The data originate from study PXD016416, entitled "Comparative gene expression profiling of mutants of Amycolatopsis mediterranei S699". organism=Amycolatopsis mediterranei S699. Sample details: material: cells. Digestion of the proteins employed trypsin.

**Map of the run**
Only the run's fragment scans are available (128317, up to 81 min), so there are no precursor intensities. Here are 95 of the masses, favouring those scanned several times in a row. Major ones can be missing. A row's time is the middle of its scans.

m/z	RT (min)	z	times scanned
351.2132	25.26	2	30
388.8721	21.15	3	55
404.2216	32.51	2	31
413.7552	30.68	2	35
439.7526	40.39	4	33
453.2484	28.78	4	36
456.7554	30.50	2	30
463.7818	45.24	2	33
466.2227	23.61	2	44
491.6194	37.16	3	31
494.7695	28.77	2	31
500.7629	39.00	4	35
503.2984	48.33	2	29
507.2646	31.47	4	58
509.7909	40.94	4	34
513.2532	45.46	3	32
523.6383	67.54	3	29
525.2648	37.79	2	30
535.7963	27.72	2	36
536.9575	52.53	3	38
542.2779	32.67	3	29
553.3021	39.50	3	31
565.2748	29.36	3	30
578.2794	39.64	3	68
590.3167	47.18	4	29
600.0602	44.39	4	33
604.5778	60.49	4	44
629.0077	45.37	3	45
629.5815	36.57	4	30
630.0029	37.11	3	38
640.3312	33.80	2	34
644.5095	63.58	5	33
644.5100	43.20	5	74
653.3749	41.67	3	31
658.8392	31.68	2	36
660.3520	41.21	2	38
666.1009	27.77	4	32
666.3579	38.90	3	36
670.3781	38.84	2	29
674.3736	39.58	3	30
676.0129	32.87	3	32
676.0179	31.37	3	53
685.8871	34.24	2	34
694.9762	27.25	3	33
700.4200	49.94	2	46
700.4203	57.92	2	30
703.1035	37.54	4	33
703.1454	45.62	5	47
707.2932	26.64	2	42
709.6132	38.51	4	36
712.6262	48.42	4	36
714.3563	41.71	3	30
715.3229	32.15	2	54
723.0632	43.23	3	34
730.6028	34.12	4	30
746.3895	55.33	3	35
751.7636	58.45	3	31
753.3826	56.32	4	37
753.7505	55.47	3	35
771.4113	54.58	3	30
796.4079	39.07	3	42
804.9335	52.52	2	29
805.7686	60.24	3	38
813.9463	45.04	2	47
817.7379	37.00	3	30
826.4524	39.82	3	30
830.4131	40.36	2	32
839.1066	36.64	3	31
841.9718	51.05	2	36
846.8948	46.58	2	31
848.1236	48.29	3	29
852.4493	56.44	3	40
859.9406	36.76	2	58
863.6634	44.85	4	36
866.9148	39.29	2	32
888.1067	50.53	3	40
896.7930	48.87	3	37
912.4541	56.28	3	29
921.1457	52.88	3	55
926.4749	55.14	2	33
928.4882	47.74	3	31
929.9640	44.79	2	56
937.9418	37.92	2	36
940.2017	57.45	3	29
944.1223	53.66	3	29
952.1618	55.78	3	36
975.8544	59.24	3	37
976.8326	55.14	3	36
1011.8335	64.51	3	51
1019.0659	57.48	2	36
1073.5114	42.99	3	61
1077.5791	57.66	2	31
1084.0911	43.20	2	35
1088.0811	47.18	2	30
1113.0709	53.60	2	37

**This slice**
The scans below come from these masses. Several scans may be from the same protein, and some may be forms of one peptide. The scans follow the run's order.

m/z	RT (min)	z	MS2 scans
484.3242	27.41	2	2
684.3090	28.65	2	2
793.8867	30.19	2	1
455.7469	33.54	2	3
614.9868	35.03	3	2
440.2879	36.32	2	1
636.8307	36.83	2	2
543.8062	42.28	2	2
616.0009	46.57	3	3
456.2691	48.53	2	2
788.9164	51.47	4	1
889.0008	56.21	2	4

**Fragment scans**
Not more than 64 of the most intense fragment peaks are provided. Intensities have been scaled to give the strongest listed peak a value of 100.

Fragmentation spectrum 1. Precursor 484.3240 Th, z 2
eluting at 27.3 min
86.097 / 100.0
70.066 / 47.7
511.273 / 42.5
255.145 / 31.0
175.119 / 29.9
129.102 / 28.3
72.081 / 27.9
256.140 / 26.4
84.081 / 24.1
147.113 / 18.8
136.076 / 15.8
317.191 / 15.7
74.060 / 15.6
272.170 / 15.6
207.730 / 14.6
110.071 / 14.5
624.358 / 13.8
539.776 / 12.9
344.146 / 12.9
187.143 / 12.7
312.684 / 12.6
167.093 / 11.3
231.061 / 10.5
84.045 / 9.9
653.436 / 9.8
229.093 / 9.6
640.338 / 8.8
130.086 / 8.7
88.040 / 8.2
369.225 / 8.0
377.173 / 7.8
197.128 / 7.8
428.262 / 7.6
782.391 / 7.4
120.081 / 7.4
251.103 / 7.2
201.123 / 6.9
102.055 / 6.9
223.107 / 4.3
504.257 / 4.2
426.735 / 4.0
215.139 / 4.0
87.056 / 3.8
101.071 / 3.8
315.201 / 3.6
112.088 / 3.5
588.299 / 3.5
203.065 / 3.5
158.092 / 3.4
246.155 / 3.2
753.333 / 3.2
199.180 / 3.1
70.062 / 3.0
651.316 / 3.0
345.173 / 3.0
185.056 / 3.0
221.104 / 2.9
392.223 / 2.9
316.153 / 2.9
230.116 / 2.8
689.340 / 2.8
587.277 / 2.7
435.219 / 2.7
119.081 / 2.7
Rank 1: unassigned

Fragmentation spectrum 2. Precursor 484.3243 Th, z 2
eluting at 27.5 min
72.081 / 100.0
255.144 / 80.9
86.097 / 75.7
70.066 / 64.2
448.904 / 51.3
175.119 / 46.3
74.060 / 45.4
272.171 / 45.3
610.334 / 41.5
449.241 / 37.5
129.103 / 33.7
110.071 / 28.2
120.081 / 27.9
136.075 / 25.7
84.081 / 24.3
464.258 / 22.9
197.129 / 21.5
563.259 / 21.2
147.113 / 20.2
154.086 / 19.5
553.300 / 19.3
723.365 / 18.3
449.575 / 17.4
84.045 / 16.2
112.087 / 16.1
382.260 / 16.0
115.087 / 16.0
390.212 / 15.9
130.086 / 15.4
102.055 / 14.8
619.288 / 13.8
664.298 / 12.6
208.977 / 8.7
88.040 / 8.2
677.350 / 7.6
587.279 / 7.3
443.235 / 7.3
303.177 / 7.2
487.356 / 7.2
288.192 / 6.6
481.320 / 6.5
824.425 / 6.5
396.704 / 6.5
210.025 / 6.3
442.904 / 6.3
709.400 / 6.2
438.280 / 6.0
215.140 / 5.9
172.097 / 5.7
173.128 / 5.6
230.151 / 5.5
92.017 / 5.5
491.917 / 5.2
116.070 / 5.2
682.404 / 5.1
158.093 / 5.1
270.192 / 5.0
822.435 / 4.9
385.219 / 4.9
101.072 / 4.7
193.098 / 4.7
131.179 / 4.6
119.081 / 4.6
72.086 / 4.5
Rank 1: no peptide assigned

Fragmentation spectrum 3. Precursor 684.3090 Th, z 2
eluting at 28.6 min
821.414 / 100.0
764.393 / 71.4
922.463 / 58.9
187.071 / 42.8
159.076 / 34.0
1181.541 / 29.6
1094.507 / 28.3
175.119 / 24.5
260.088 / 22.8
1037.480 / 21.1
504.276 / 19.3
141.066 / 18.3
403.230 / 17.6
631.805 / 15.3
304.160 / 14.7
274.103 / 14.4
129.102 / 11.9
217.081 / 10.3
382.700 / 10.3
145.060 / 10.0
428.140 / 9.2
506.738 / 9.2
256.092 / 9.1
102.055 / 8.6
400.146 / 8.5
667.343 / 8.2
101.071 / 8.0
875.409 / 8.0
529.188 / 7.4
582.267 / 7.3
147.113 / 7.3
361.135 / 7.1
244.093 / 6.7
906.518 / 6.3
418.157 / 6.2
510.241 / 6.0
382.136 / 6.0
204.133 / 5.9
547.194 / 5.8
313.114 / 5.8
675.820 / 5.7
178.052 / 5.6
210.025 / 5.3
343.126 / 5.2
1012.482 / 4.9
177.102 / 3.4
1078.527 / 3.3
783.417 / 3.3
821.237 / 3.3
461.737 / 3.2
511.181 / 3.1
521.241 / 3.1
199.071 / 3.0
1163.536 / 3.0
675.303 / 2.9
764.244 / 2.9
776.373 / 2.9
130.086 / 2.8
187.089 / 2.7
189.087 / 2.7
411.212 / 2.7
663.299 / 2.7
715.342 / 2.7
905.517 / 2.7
Rank 1: GESGDTGPYTVER
Posterior probability: 99%
Protein: Hydrolase (RAM_39420, A0A9R0P4U0)
Assignments: {"102.055": "imm(E)", "145.060": "internal-SG", "159.076": "a2", "175.119": "y1", "187.071": "b2", "189.087": "internal-ES-CO", "199.071": "internal-ES-H2O", "217.081": "internal-ES", "256.092": "b3-H2O", "260.088": "internal-SGD", "274.103": "b3", "304.160": "y2", "313.114": "b4-H2O", "361.135": "internal-SGDT", "382.700": "y6^2", "403.230": "y3", "411.212": "y7^2", "428.140": "b5-H2O", "461.737": "y8^2", "504.276": "y4", "510.241": "y9-H2O^2", "529.188": "b6-H2O", "547.194": "b6", "582.267": "y11-H2O^2", "667.343": "y5", "675.303": "parent-H2O^2", "764.393": "y6", "821.414": "y7", "922.463": "y8", "1037.480": "y9", "1094.507": "y10", "1163.536": "y11-H2O", "1181.541": "y11"}

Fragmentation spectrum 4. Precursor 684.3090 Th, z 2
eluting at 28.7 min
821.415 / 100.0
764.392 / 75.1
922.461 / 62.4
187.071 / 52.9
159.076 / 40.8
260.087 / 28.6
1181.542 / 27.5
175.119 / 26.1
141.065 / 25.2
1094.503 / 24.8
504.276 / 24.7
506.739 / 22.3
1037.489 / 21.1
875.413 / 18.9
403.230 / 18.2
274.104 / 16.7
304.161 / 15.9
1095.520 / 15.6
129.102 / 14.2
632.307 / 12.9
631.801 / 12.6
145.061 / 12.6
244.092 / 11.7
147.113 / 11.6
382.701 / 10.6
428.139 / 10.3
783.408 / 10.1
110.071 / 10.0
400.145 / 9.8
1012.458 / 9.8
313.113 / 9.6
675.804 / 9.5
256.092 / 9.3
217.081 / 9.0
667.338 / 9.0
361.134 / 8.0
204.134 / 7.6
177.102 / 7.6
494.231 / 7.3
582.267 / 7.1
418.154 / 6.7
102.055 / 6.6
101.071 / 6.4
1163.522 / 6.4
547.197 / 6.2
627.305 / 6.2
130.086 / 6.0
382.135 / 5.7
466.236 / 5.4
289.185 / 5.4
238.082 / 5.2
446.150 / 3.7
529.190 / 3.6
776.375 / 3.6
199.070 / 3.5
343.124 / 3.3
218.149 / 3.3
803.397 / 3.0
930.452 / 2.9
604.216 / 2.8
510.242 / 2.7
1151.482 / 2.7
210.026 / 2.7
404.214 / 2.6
The same precursor as scan 3 and at about the same time. Recurring here: scan 3's y5, y6, y6^2, y7, y8, y9, y10 and y11.
Rank 1: GESGDTGPYTVER
Posterior probability: 99%
Protein: Hydrolase (RAM_39420, A0A9R0P4U0)
Assignments: {"102.055": "imm(E)", "145.061": "internal-SG", "159.076": "a2", "175.119": "y1", "187.071": "b2", "199.070": "internal-ES-H2O", "217.081": "internal-ES", "256.092": "b3-H2O", "260.087": "internal-SGD", "274.104": "b3", "304.161": "y2", "313.113": "b4-H2O", "361.134": "internal-SGDT", "382.701": "y6^2", "403.230": "y3", "418.154": "a5", "428.139": "b5-H2O", "446.150": "b5", "504.276": "y4", "510.242": "y9-H2O^2", "529.190": "b6-H2O", "547.197": "b6", "582.267": "y11-H2O^2", "604.216": "b7", "667.338": "y5", "764.392": "y6", "803.397": "y7-H2O", "821.415": "y7", "922.461": "y8", "1037.489": "y9", "1094.503": "y10", "1163.522": "y11-H2O", "1181.542": "y11"}

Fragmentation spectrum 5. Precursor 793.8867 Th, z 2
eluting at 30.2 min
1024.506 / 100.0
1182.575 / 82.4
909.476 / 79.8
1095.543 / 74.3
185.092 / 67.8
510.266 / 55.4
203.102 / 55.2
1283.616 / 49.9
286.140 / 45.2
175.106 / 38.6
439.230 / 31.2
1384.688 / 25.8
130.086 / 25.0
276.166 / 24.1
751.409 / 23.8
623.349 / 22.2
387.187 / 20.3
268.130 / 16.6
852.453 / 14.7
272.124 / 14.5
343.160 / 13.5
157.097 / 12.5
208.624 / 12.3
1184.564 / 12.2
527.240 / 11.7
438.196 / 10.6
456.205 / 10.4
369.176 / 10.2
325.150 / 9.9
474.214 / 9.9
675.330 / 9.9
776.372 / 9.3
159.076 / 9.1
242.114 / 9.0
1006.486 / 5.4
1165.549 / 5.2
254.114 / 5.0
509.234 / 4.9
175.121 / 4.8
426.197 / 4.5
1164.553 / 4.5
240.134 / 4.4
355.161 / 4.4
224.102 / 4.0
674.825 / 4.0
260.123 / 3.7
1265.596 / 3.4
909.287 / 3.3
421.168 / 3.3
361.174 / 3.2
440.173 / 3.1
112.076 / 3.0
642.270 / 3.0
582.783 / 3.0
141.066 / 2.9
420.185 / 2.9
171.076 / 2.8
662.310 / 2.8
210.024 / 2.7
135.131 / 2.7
Rank 1: TTTTSADGTQIAYTR
Posterior probability: 99%
Protein: Hydrolase (RAM_39420, A0A9R0P4U0)
Assignments: {"141.066": "internal-SA-H2O", "159.076": "internal-SA", "175.106": "a2", "175.121": "y1", "185.092": "b2-H2O", "203.102": "b2", "242.114": "internal-TSA-H2O", "260.123": "internal-TSA", "276.166": "y2", "286.140": "b3-H2O", "361.174": "internal-TTSA", "387.187": "b4-H2O", "439.230": "y3", "474.214": "b5-H2O", "510.266": "y4", "582.783": "y11-H2O^2", "623.349": "y5", "751.409": "y6", "852.453": "y7", "909.476": "y8", "1006.486": "y9-H2O", "1024.506": "y9", "1095.543": "y10", "1164.553": "y11-H2O", "1165.549": "y11-NH3", "1182.575": "y11", "1265.596": "y12-H2O", "1283.616": "y12"}

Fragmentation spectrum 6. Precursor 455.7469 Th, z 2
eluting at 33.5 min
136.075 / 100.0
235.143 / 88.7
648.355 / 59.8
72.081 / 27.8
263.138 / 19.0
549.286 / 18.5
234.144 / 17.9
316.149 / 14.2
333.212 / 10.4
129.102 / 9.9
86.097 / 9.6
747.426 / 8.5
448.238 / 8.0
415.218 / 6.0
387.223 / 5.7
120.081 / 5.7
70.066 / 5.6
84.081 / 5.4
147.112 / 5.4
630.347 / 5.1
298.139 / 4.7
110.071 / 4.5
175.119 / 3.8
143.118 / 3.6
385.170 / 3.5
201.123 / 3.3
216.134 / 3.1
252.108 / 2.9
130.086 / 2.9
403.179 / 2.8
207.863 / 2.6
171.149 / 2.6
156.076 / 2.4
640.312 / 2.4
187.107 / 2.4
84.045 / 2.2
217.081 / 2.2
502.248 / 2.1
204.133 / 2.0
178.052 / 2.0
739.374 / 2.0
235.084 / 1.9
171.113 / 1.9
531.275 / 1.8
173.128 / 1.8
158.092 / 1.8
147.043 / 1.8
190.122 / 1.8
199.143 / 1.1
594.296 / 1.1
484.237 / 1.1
Rank 1: YVVTDVSK
Posterior probability: 99%
Protein: 1-(5-phosphoribosyl)-5-[(5-phosphoribosylamino)methylideneamino] imidazole-4-carboxamide isomerase (hisA, A0A9R0NUA8)
Assignments: {"72.081": "imm(V)", "84.081": "imm(K-NH3)", "129.102": "y1-H2O", "130.086": "y1-NH3", "136.075": "imm(Y)", "147.112": "y1", "171.149": "internal-VV-CO", "173.128": "internal-VT-CO", "187.107": "internal-VS", "199.143": "internal-VV", "201.123": "internal-VT", "216.134": "y2-H2O", "217.081": "internal-TD", "234.144": "y2", "235.143": "a2", "263.138": "b2", "298.139": "internal-VTD-H2O", "316.149": "internal-VTD", "333.212": "y3", "403.179": "internal-TDVS", "415.218": "internal-VVTD", "448.238": "y4", "531.275": "y5-H2O", "549.286": "y5", "630.347": "y6-H2O", "648.355": "y6", "747.426": "y7"}

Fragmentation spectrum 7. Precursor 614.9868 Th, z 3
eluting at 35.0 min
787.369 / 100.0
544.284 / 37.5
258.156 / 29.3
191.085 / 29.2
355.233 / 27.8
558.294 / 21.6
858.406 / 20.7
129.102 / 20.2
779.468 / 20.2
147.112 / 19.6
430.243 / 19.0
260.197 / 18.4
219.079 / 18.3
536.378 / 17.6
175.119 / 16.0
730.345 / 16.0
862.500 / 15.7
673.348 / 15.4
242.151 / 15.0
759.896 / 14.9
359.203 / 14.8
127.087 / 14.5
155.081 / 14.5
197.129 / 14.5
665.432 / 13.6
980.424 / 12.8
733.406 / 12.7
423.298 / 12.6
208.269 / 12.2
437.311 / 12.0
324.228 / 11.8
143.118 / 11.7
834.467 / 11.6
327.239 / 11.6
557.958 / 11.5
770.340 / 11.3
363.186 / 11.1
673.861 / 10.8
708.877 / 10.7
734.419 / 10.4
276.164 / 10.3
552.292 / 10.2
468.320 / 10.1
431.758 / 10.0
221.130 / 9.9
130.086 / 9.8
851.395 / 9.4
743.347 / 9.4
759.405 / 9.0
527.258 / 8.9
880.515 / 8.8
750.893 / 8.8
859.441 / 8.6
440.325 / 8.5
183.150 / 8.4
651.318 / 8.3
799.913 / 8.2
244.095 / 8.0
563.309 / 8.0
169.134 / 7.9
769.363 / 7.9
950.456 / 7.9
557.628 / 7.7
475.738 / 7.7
Rank 1: not identified

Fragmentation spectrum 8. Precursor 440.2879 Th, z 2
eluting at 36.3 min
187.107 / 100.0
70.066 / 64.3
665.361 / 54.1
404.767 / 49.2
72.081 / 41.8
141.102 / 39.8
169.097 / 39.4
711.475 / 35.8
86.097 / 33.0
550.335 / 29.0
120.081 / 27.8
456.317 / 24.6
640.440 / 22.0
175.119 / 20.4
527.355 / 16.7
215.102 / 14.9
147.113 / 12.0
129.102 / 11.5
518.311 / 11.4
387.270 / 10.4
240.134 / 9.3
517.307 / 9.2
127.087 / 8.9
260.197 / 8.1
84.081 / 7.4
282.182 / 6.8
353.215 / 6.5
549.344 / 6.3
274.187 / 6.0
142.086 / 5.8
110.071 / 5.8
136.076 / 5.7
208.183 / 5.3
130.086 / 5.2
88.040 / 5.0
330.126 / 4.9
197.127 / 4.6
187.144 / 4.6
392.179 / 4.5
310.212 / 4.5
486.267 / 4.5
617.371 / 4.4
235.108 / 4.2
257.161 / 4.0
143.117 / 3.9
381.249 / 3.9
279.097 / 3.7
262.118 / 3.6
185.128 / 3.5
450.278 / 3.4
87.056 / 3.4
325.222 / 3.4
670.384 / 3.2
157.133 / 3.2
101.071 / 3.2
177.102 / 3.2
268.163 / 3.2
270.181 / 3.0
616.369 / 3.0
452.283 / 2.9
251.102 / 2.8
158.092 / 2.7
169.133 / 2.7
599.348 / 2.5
Rank 1: APALAPVLK
Posterior probability: 98%
Protein: Hydrolase (RAM_39420, A0A9R0P4U0)
Assignments: {"70.066": "imm(P)", "72.081": "imm(V)", "84.081": "imm(K-NH3)", "86.097": "imm(L/I)", "129.102": "y1-H2O", "130.086": "y1-NH3", "141.102": "a2", "147.113": "y1", "157.133": "internal-AL-CO", "169.097": "b2", "169.133": "internal-PV-CO", "185.128": "internal-AL", "197.127": "internal-PV", "240.134": "b3", "260.197": "y2", "268.163": "internal-APV", "282.182": "internal-PAL", "310.212": "internal-PVL", "325.222": "a4", "353.215": "b4", "381.249": "internal-LAPV", "404.767": "y8^2", "456.317": "y4", "527.355": "y5", "640.440": "y6", "711.475": "y7"}

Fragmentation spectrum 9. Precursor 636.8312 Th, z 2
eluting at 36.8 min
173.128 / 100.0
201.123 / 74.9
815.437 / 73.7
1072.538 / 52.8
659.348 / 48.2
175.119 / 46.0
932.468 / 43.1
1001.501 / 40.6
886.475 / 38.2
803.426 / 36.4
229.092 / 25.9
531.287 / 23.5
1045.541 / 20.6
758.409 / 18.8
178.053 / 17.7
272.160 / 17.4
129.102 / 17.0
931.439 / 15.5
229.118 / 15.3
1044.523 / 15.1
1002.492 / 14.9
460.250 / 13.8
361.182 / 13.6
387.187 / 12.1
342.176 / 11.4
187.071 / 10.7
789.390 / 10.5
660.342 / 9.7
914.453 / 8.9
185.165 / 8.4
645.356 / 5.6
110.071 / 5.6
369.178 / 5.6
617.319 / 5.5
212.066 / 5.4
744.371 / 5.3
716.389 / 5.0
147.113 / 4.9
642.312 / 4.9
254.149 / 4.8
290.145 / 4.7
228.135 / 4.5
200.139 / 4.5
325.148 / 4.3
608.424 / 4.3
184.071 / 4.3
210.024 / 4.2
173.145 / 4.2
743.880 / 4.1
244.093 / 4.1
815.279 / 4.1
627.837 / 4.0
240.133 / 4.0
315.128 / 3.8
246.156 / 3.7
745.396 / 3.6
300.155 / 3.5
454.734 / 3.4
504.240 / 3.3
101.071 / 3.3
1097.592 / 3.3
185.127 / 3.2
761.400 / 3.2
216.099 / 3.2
Rank 1: SLADAGVQAVADR
Posterior probability: 99%
Protein: TetR family transcriptional regulator (RAM_18050, A0A9R0NWS8)
Assignments: {"101.071": "imm(Q)", "173.128": "a2", "175.119": "y1", "185.127": "internal-LA", "187.071": "internal-AD", "200.139": "internal-VQ-CO", "201.123": "b2", "228.135": "internal-VQ", "244.093": "internal-DAG", "254.149": "b3-H2O", "272.160": "b3", "290.145": "y2", "300.155": "internal-LAD", "315.128": "internal-ADAG", "361.182": "y3", "369.178": "b4-H2O", "387.187": "b4", "460.250": "y4", "531.287": "y5", "659.348": "y6", "758.409": "y7", "815.437": "y8", "886.475": "y9", "1001.501": "y10", "1072.538": "y11"}
Likely also present: NNLESAEEIVR [z=2] - b2 229.092, b3 342.176, y5 645.356, y6 716.389, y7 803.426, y8 932.468

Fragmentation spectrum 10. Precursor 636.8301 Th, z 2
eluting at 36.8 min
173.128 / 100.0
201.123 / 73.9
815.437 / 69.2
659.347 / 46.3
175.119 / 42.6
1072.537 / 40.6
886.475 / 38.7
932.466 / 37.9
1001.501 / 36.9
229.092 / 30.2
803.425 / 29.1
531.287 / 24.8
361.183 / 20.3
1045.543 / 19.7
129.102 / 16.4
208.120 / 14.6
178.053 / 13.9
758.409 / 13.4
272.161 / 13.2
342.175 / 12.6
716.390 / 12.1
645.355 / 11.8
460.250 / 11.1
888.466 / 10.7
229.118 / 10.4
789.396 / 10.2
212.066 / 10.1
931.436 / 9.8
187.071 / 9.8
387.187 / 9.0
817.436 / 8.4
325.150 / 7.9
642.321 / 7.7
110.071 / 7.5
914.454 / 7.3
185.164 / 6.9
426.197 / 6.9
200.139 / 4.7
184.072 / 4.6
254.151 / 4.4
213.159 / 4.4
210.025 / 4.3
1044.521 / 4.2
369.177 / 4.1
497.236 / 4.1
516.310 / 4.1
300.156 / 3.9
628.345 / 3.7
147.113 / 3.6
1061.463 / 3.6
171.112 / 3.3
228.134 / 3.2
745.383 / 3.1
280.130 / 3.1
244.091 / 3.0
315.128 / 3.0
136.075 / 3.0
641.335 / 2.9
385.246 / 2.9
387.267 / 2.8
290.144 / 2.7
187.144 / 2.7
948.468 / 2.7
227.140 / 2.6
The same precursor as scan 9 and at about the same time. Shared peaks include scan 9's y4, y5, y6, y7, y8, y9, y10 and y11.
Rank 1: SLADAGVQAVADR
Posterior probability: 99%
Protein: TetR family transcriptional regulator (RAM_18050, A0A9R0NWS8)
Assignments: {"171.112": "internal-AV", "173.128": "a2", "175.119": "y1", "187.071": "internal-AD", "200.139": "internal-VQ-CO", "201.123": "b2", "228.134": "internal-VQ", "244.091": "internal-DAG", "254.151": "b3-H2O", "272.161": "b3", "290.144": "y2", "300.156": "internal-LAD", "315.128": "internal-ADAG", "361.183": "y3", "369.177": "b4-H2O", "387.187": "b4", "460.250": "y4", "497.236": "b6-H2O", "531.287": "y5", "641.335": "y6-H2O", "642.321": "y6-NH3", "659.347": "y6", "758.409": "y7", "815.437": "y8", "886.475": "y9", "1001.501": "y10", "1072.537": "y11"}
Likely also present: NNLESAEEIVR [z=2] - b2 229.092, b3 342.175, y4 516.310, y5 645.355, y6 716.390, y7 803.425, y8 932.466

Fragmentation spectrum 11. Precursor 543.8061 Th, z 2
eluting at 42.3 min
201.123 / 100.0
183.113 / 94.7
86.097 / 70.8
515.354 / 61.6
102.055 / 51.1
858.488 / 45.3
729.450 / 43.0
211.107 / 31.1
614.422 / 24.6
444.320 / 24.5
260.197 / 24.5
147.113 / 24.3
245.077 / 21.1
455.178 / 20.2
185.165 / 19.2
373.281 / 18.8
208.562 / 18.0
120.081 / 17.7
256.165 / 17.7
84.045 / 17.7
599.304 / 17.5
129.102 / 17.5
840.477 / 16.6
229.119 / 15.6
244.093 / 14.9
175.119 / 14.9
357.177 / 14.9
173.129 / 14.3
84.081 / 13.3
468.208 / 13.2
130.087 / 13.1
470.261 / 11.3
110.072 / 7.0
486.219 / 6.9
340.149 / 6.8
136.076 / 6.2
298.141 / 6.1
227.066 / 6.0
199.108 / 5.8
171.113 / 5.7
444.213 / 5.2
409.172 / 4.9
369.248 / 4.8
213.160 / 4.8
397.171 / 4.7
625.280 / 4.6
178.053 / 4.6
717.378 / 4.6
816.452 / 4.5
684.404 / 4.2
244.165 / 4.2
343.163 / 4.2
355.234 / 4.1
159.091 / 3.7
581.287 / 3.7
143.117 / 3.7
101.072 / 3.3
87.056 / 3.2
Rank 1: EVEDVAALIK
Posterior probability: 99%
Protein: Hydrolase (RAM_39420, A0A9R0P4U0)
Assignments: {"84.045": "imm(E-H2O)", "84.081": "imm(K-NH3)", "86.097": "imm(L/I)", "102.055": "a1", "129.102": "y1-H2O", "130.087": "y1-NH3", "143.117": "internal-VA-CO", "147.113": "y1", "171.113": "internal-VA", "201.123": "a2", "211.107": "b2-H2O", "227.066": "internal-ED-H2O", "229.119": "b2", "245.077": "internal-ED", "256.165": "internal-AAL", "260.197": "y2", "340.149": "b3-H2O", "355.234": "internal-VAAL", "357.177": "internal-DVAA", "369.248": "internal-AALI", "373.281": "y3", "444.320": "y4", "455.178": "b4-H2O", "515.354": "y5", "614.422": "y6", "625.280": "b6-H2O", "729.450": "y7", "840.477": "y8-H2O", "858.488": "y8"}

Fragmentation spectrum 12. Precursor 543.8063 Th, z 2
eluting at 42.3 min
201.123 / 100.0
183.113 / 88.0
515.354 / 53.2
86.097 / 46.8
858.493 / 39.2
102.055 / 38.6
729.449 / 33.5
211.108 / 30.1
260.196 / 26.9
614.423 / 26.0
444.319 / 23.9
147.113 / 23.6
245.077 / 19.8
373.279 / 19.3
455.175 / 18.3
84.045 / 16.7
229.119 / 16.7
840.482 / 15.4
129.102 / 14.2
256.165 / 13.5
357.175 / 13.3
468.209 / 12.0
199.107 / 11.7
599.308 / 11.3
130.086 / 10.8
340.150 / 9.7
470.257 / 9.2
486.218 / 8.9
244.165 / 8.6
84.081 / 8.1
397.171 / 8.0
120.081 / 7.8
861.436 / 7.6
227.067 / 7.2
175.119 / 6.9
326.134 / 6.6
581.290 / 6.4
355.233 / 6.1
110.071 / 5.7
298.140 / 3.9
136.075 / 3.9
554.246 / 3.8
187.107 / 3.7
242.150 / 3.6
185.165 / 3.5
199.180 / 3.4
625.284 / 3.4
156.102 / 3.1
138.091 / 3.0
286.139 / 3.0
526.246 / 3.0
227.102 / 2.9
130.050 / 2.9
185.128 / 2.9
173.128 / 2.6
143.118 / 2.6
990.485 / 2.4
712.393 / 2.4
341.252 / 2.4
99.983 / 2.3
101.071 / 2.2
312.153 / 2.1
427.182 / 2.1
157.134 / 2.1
The same precursor as scan 11 and at about the same time. Shared peaks include that scan's y1, y2, y3, y4, y5, y6, y7 and y8.
Rank 1: EVEDVAALIK
Posterior probability: 99%
Protein: Hydrolase (RAM_39420, A0A9R0P4U0)
Assignments: {"84.045": "imm(E-H2O)", "84.081": "imm(K-NH3)", "86.097": "imm(L/I)", "102.055": "a1", "129.102": "y1-H2O", "130.086": "y1-NH3", "147.113": "y1", "157.134": "internal-AL-CO", "185.128": "internal-AL", "201.123": "a2", "211.108": "b2-H2O", "227.067": "internal-ED-H2O", "229.119": "b2", "242.150": "internal-VAA", "245.077": "internal-ED", "256.165": "internal-AAL", "260.196": "y2", "286.139": "internal-DVA", "340.150": "b3-H2O", "355.233": "internal-VAAL", "357.175": "internal-DVAA", "373.279": "y3", "444.319": "y4", "455.175": "b4-H2O", "515.354": "y5", "554.246": "b5-H2O", "614.423": "y6", "625.284": "b6-H2O", "729.449": "y7", "840.482": "y8-H2O", "858.493": "y8"}

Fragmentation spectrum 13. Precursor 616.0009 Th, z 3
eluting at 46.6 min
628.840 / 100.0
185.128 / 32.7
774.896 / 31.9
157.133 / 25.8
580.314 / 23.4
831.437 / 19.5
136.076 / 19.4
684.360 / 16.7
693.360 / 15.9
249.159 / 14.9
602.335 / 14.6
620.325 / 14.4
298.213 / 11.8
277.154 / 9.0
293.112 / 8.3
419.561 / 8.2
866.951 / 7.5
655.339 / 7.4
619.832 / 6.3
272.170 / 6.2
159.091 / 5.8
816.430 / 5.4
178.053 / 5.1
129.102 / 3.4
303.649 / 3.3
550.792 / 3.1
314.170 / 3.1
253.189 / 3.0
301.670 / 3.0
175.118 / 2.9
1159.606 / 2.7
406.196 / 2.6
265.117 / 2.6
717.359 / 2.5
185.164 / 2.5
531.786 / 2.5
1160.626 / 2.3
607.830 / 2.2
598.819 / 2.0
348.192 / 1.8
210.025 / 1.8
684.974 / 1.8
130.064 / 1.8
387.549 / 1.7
Rank 1: LALYEPPFVVDSSRPR
Posterior probability: 99%
Protein: Hydrolase (RAM_39420, A0A9R0P4U0)
Assignments: {"136.076": "imm(Y)", "157.133": "a2", "175.118": "y1", "185.128": "b2", "249.159": "internal-LY-CO", "265.117": "internal-YE-CO", "272.170": "y2", "277.154": "internal-LY", "293.112": "internal-YE", "298.213": "b3", "301.670": "y5^2", "314.170": "internal-VVD", "348.192": "internal-ALY", "406.196": "internal-LYE", "531.786": "y9^2", "580.314": "y10^2", "602.335": "y5", "619.832": "y11-H2O^2", "620.325": "y11-NH3^2", "628.840": "y11^2", "655.339": "internal-PPFVVD", "684.360": "y12-H2O^2", "693.360": "y12^2", "717.359": "y6", "774.896": "y13^2", "816.430": "y7", "831.437": "y14^2", "866.951": "y15^2", "1159.606": "y10"}

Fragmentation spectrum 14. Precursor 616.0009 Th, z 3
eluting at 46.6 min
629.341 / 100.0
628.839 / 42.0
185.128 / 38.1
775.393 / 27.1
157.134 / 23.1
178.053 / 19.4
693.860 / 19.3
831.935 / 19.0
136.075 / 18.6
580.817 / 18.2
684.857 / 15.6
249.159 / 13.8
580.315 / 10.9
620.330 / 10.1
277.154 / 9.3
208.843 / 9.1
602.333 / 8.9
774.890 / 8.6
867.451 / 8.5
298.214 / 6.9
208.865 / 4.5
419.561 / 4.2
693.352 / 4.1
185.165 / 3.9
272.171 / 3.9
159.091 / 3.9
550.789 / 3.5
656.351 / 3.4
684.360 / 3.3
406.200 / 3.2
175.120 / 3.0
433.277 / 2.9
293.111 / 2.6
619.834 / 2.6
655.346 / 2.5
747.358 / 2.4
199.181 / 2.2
Same precursor as scan 13 and at about the same time. Recurring here: scan 13's b3, y1, y2, y5, y10^2, y11^2, y12^2 and y13^2.
Rank 1: LALYEPPFVVDSSRPR
Posterior probability: 99%
Protein: Hydrolase (RAM_39420, A0A9R0P4U0)
Assignments: {"136.075": "imm(Y)", "157.134": "a2", "175.120": "y1", "185.128": "b2", "249.159": "internal-LY-CO", "272.171": "y2", "277.154": "internal-LY", "293.111": "internal-YE", "298.214": "b3", "406.200": "internal-LYE", "580.315": "y10^2", "602.333": "y5", "619.834": "y11-H2O^2", "620.330": "y11-NH3^2", "628.839": "y11^2", "655.346": "internal-PPFVVD", "684.360": "y12-H2O^2", "684.857": "y12-NH3^2", "693.352": "y12^2", "774.890": "y13^2"}

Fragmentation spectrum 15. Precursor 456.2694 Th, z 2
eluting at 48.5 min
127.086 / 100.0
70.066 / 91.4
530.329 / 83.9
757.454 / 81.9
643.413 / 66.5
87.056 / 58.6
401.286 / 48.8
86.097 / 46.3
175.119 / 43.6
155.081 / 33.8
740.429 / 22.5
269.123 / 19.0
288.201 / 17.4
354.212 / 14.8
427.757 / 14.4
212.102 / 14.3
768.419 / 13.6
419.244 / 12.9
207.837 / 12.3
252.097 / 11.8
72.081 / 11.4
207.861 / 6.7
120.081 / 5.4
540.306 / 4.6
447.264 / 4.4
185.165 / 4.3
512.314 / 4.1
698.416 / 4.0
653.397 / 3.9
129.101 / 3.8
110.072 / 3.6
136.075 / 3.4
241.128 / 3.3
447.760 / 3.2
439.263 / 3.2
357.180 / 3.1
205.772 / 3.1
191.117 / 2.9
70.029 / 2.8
Rank 1: GPNLELLR
Posterior probability: 99%
Protein: 1-(5-phosphoribosyl)-5-[(5-phosphoribosylamino)methylideneamino] imidazole-4-carboxamide isomerase (hisA, A0A9R0NUA8)
Assignments: {"70.066": "imm(P)", "86.097": "imm(L/I)", "87.056": "imm(N)", "127.086": "a2", "155.081": "b2", "175.119": "y1", "212.102": "internal-PN", "241.128": "a3", "252.097": "b3-NH3", "269.123": "b3", "288.201": "y2", "401.286": "y3", "419.244": "y7-NH3^2", "427.757": "y7^2", "447.264": "parent-H2O^2", "512.314": "y4-H2O", "530.329": "y4", "643.413": "y5", "740.429": "y6-NH3", "757.454": "y6"}

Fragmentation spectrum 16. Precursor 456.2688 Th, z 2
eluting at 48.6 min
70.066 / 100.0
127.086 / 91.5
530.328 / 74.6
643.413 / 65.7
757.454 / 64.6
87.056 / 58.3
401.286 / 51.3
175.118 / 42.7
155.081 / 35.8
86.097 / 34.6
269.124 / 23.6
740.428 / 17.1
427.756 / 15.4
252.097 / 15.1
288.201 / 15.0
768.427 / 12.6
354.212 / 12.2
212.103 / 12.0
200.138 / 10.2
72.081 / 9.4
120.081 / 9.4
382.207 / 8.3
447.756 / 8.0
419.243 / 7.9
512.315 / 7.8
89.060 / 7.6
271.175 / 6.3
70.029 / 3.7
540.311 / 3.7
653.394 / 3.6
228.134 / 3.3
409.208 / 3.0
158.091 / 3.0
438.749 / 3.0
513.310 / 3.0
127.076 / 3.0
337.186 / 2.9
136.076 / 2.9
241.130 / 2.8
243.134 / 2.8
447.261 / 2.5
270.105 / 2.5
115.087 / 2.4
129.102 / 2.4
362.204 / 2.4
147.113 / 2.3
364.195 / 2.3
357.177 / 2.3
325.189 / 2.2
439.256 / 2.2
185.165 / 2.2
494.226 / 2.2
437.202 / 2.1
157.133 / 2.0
The same precursor as scan 15 and at about the same time. Shared peaks include that scan's b3, y1, y2, y3, y4, y5, y6 and y7^2.
Rank 1: GPNLELLR
Posterior probability: 99%
Protein: 1-(5-phosphoribosyl)-5-[(5-phosphoribosylamino)methylideneamino] imidazole-4-carboxamide isomerase (hisA, A0A9R0NUA8)
Assignments: {"70.066": "imm(P)", "86.097": "imm(L/I)", "87.056": "imm(N)", "127.086": "a2", "155.081": "b2", "158.091": "y1-NH3", "175.118": "y1", "200.138": "internal-NL-CO", "212.103": "internal-PN", "228.134": "internal-NL", "241.130": "a3", "243.134": "internal-LE", "252.097": "b3-NH3", "269.124": "b3", "271.175": "y2-NH3", "288.201": "y2", "325.189": "internal-PNL", "354.212": "a4", "357.177": "internal-NLE", "364.195": "b4-H2O", "382.207": "b4", "401.286": "y3", "419.243": "y7-NH3^2", "427.756": "y7^2", "447.261": "parent-H2O^2", "447.756": "parent-NH3^2", "494.226": "b5-NH3", "512.315": "y4-H2O", "530.328": "y4", "643.413": "y5", "740.428": "y6-NH3", "757.454": "y6"}

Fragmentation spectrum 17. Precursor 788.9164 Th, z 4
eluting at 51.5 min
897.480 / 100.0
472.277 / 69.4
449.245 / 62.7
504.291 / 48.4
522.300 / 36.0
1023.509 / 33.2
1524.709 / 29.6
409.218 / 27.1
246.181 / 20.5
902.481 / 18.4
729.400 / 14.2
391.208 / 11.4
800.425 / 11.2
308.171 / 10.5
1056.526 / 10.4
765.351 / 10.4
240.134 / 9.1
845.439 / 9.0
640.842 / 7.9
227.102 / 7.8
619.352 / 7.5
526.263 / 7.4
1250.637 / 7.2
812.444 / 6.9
Rank 1: VAHTIPYDTALVIEHQAGEPLPAAWPEVK
Posterior probability: 90%
Protein: Hydrolase (RAM_39420, A0A9R0P4U0)
Assignments: {"227.102": "internal-EP", "240.134": "internal-PAA", "246.181": "y2", "308.171": "b3", "391.208": "b4-H2O", "409.218": "b4", "449.245": "y8^2", "472.277": "y4", "504.291": "b5-H2O", "522.300": "b5", "526.263": "b10-H2O^2", "619.352": "b6", "729.400": "y6", "800.425": "y7", "845.439": "y23^3", "897.480": "y8", "1023.509": "b19^2"}

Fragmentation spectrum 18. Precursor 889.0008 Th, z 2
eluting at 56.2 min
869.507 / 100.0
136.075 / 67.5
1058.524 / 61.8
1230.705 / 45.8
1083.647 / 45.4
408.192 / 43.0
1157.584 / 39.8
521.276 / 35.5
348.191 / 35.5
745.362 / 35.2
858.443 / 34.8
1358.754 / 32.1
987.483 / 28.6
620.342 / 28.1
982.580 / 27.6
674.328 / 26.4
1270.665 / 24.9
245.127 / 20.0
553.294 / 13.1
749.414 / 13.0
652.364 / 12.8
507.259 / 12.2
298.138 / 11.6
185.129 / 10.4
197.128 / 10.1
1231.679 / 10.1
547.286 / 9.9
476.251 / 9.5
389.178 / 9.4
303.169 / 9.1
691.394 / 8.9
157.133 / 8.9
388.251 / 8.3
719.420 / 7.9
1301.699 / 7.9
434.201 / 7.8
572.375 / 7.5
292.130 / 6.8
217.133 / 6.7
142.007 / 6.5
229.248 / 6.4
Rank 1: ALYAGAFTLPEALAAVAK
Posterior probability: 99%
Protein: 1-(5-phosphoribosyl)-5-[(5-phosphoribosylamino)methylideneamino] imidazole-4-carboxamide isomerase (hisA, A0A9R0NUA8)
Assignments: {"136.075": "imm(Y)", "157.133": "a2", "185.129": "b2", "292.130": "internal-YAG", "298.138": "internal-PEA", "348.191": "b3", "388.251": "y4", "476.251": "b5", "547.286": "b6", "553.294": "internal-PEALAA", "572.375": "y6", "869.507": "y9", "982.580": "y10", "1083.647": "y11", "1230.705": "y12", "1358.754": "y14"}
Likely also present: VPFYLVAELAPEMAAR [z=2] - b2 197.128, b4 507.259, b5 620.342, y6 674.328, y7 745.362, y8 858.443, y10 1058.524

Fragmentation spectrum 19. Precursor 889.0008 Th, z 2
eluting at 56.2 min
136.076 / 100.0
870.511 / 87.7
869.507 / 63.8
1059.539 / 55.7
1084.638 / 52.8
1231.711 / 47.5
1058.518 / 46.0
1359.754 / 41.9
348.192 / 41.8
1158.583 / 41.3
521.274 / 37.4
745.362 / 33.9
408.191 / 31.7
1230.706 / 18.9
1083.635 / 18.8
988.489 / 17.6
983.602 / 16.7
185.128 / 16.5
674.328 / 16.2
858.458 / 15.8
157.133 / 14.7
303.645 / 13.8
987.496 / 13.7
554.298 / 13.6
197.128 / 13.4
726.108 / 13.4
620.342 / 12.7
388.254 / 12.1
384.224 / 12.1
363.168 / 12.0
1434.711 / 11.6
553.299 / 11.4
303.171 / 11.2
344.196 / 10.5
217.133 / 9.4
The same precursor as scan 18 and at about the same time. Shared peaks include that scan's b2, b3, y4, y9, y11 and y12.
Rank 1: ALYAGAFTLPEALAAVAK
Posterior probability: 90%
Protein: 1-(5-phosphoribosyl)-5-[(5-phosphoribosylamino)methylideneamino] imidazole-4-carboxamide isomerase (hisA, A0A9R0NUA8)
Assignments: {"136.076": "imm(Y)", "157.133": "a2", "185.128": "b2", "348.192": "b3", "363.168": "internal-YAGA", "388.254": "y4", "553.299": "internal-PEALAA", "869.507": "y9", "1083.635": "y11", "1230.706": "y12"}
Likely also present: VPFYLVAELAPEMAAR [z=2] - b2 197.128, b3 344.196, b5 620.342, y6 674.328, y7 745.362, y9 987.496

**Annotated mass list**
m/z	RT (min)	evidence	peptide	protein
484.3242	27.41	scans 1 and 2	not assigned	-
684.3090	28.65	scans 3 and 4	GESGDTGPYTVER	Hydrolase (A0A9R0P4U0)
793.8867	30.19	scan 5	TTTTSADGTQIAYTR	Hydrolase (A0A9R0P4U0)
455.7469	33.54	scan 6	YVVTDVSK	hisA
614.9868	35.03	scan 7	not assigned	-
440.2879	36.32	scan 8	APALAPVLK	Hydrolase (A0A9R0P4U0)
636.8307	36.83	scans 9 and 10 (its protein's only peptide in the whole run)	SLADAGVQAVADR	TetR family transcriptional regulator (A0A9R0NWS8) (rests on one peptide)
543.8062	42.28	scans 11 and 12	EVEDVAALIK	Hydrolase (A0A9R0P4U0)
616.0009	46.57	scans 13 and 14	LALYEPPFVVDSSRPR	Hydrolase (A0A9R0P4U0)
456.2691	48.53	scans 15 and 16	GPNLELLR	hisA
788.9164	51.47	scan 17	VAHTIPYDTALVIEHQAGEPLPAAWPEVK	Hydrolase (A0A9R0P4U0)
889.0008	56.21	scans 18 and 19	ALYAGAFTLPEALAAVAK	hisA

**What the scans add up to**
- Scans 3, 4, 5, 8, 11, 12, 13, 14 and 17: 6 peptides of Hydrolase (RAM_39420, A0A9R0P4U0). These scans cover residues 2-16, 60-82, 113-128, 180-208 and 251-259 of its 264 residues.
- Scans 6, 15, 16, 18 and 19: 3 peptides of 1-(5-phosphoribosyl)-5-[(5-phosphoribosylamino)methylideneamino] imidazole-4-carboxamide isomerase (hisA, A0A9R0NUA8). These scans cover residues 166-173, 179-186 and 227-244 of its 245 residues.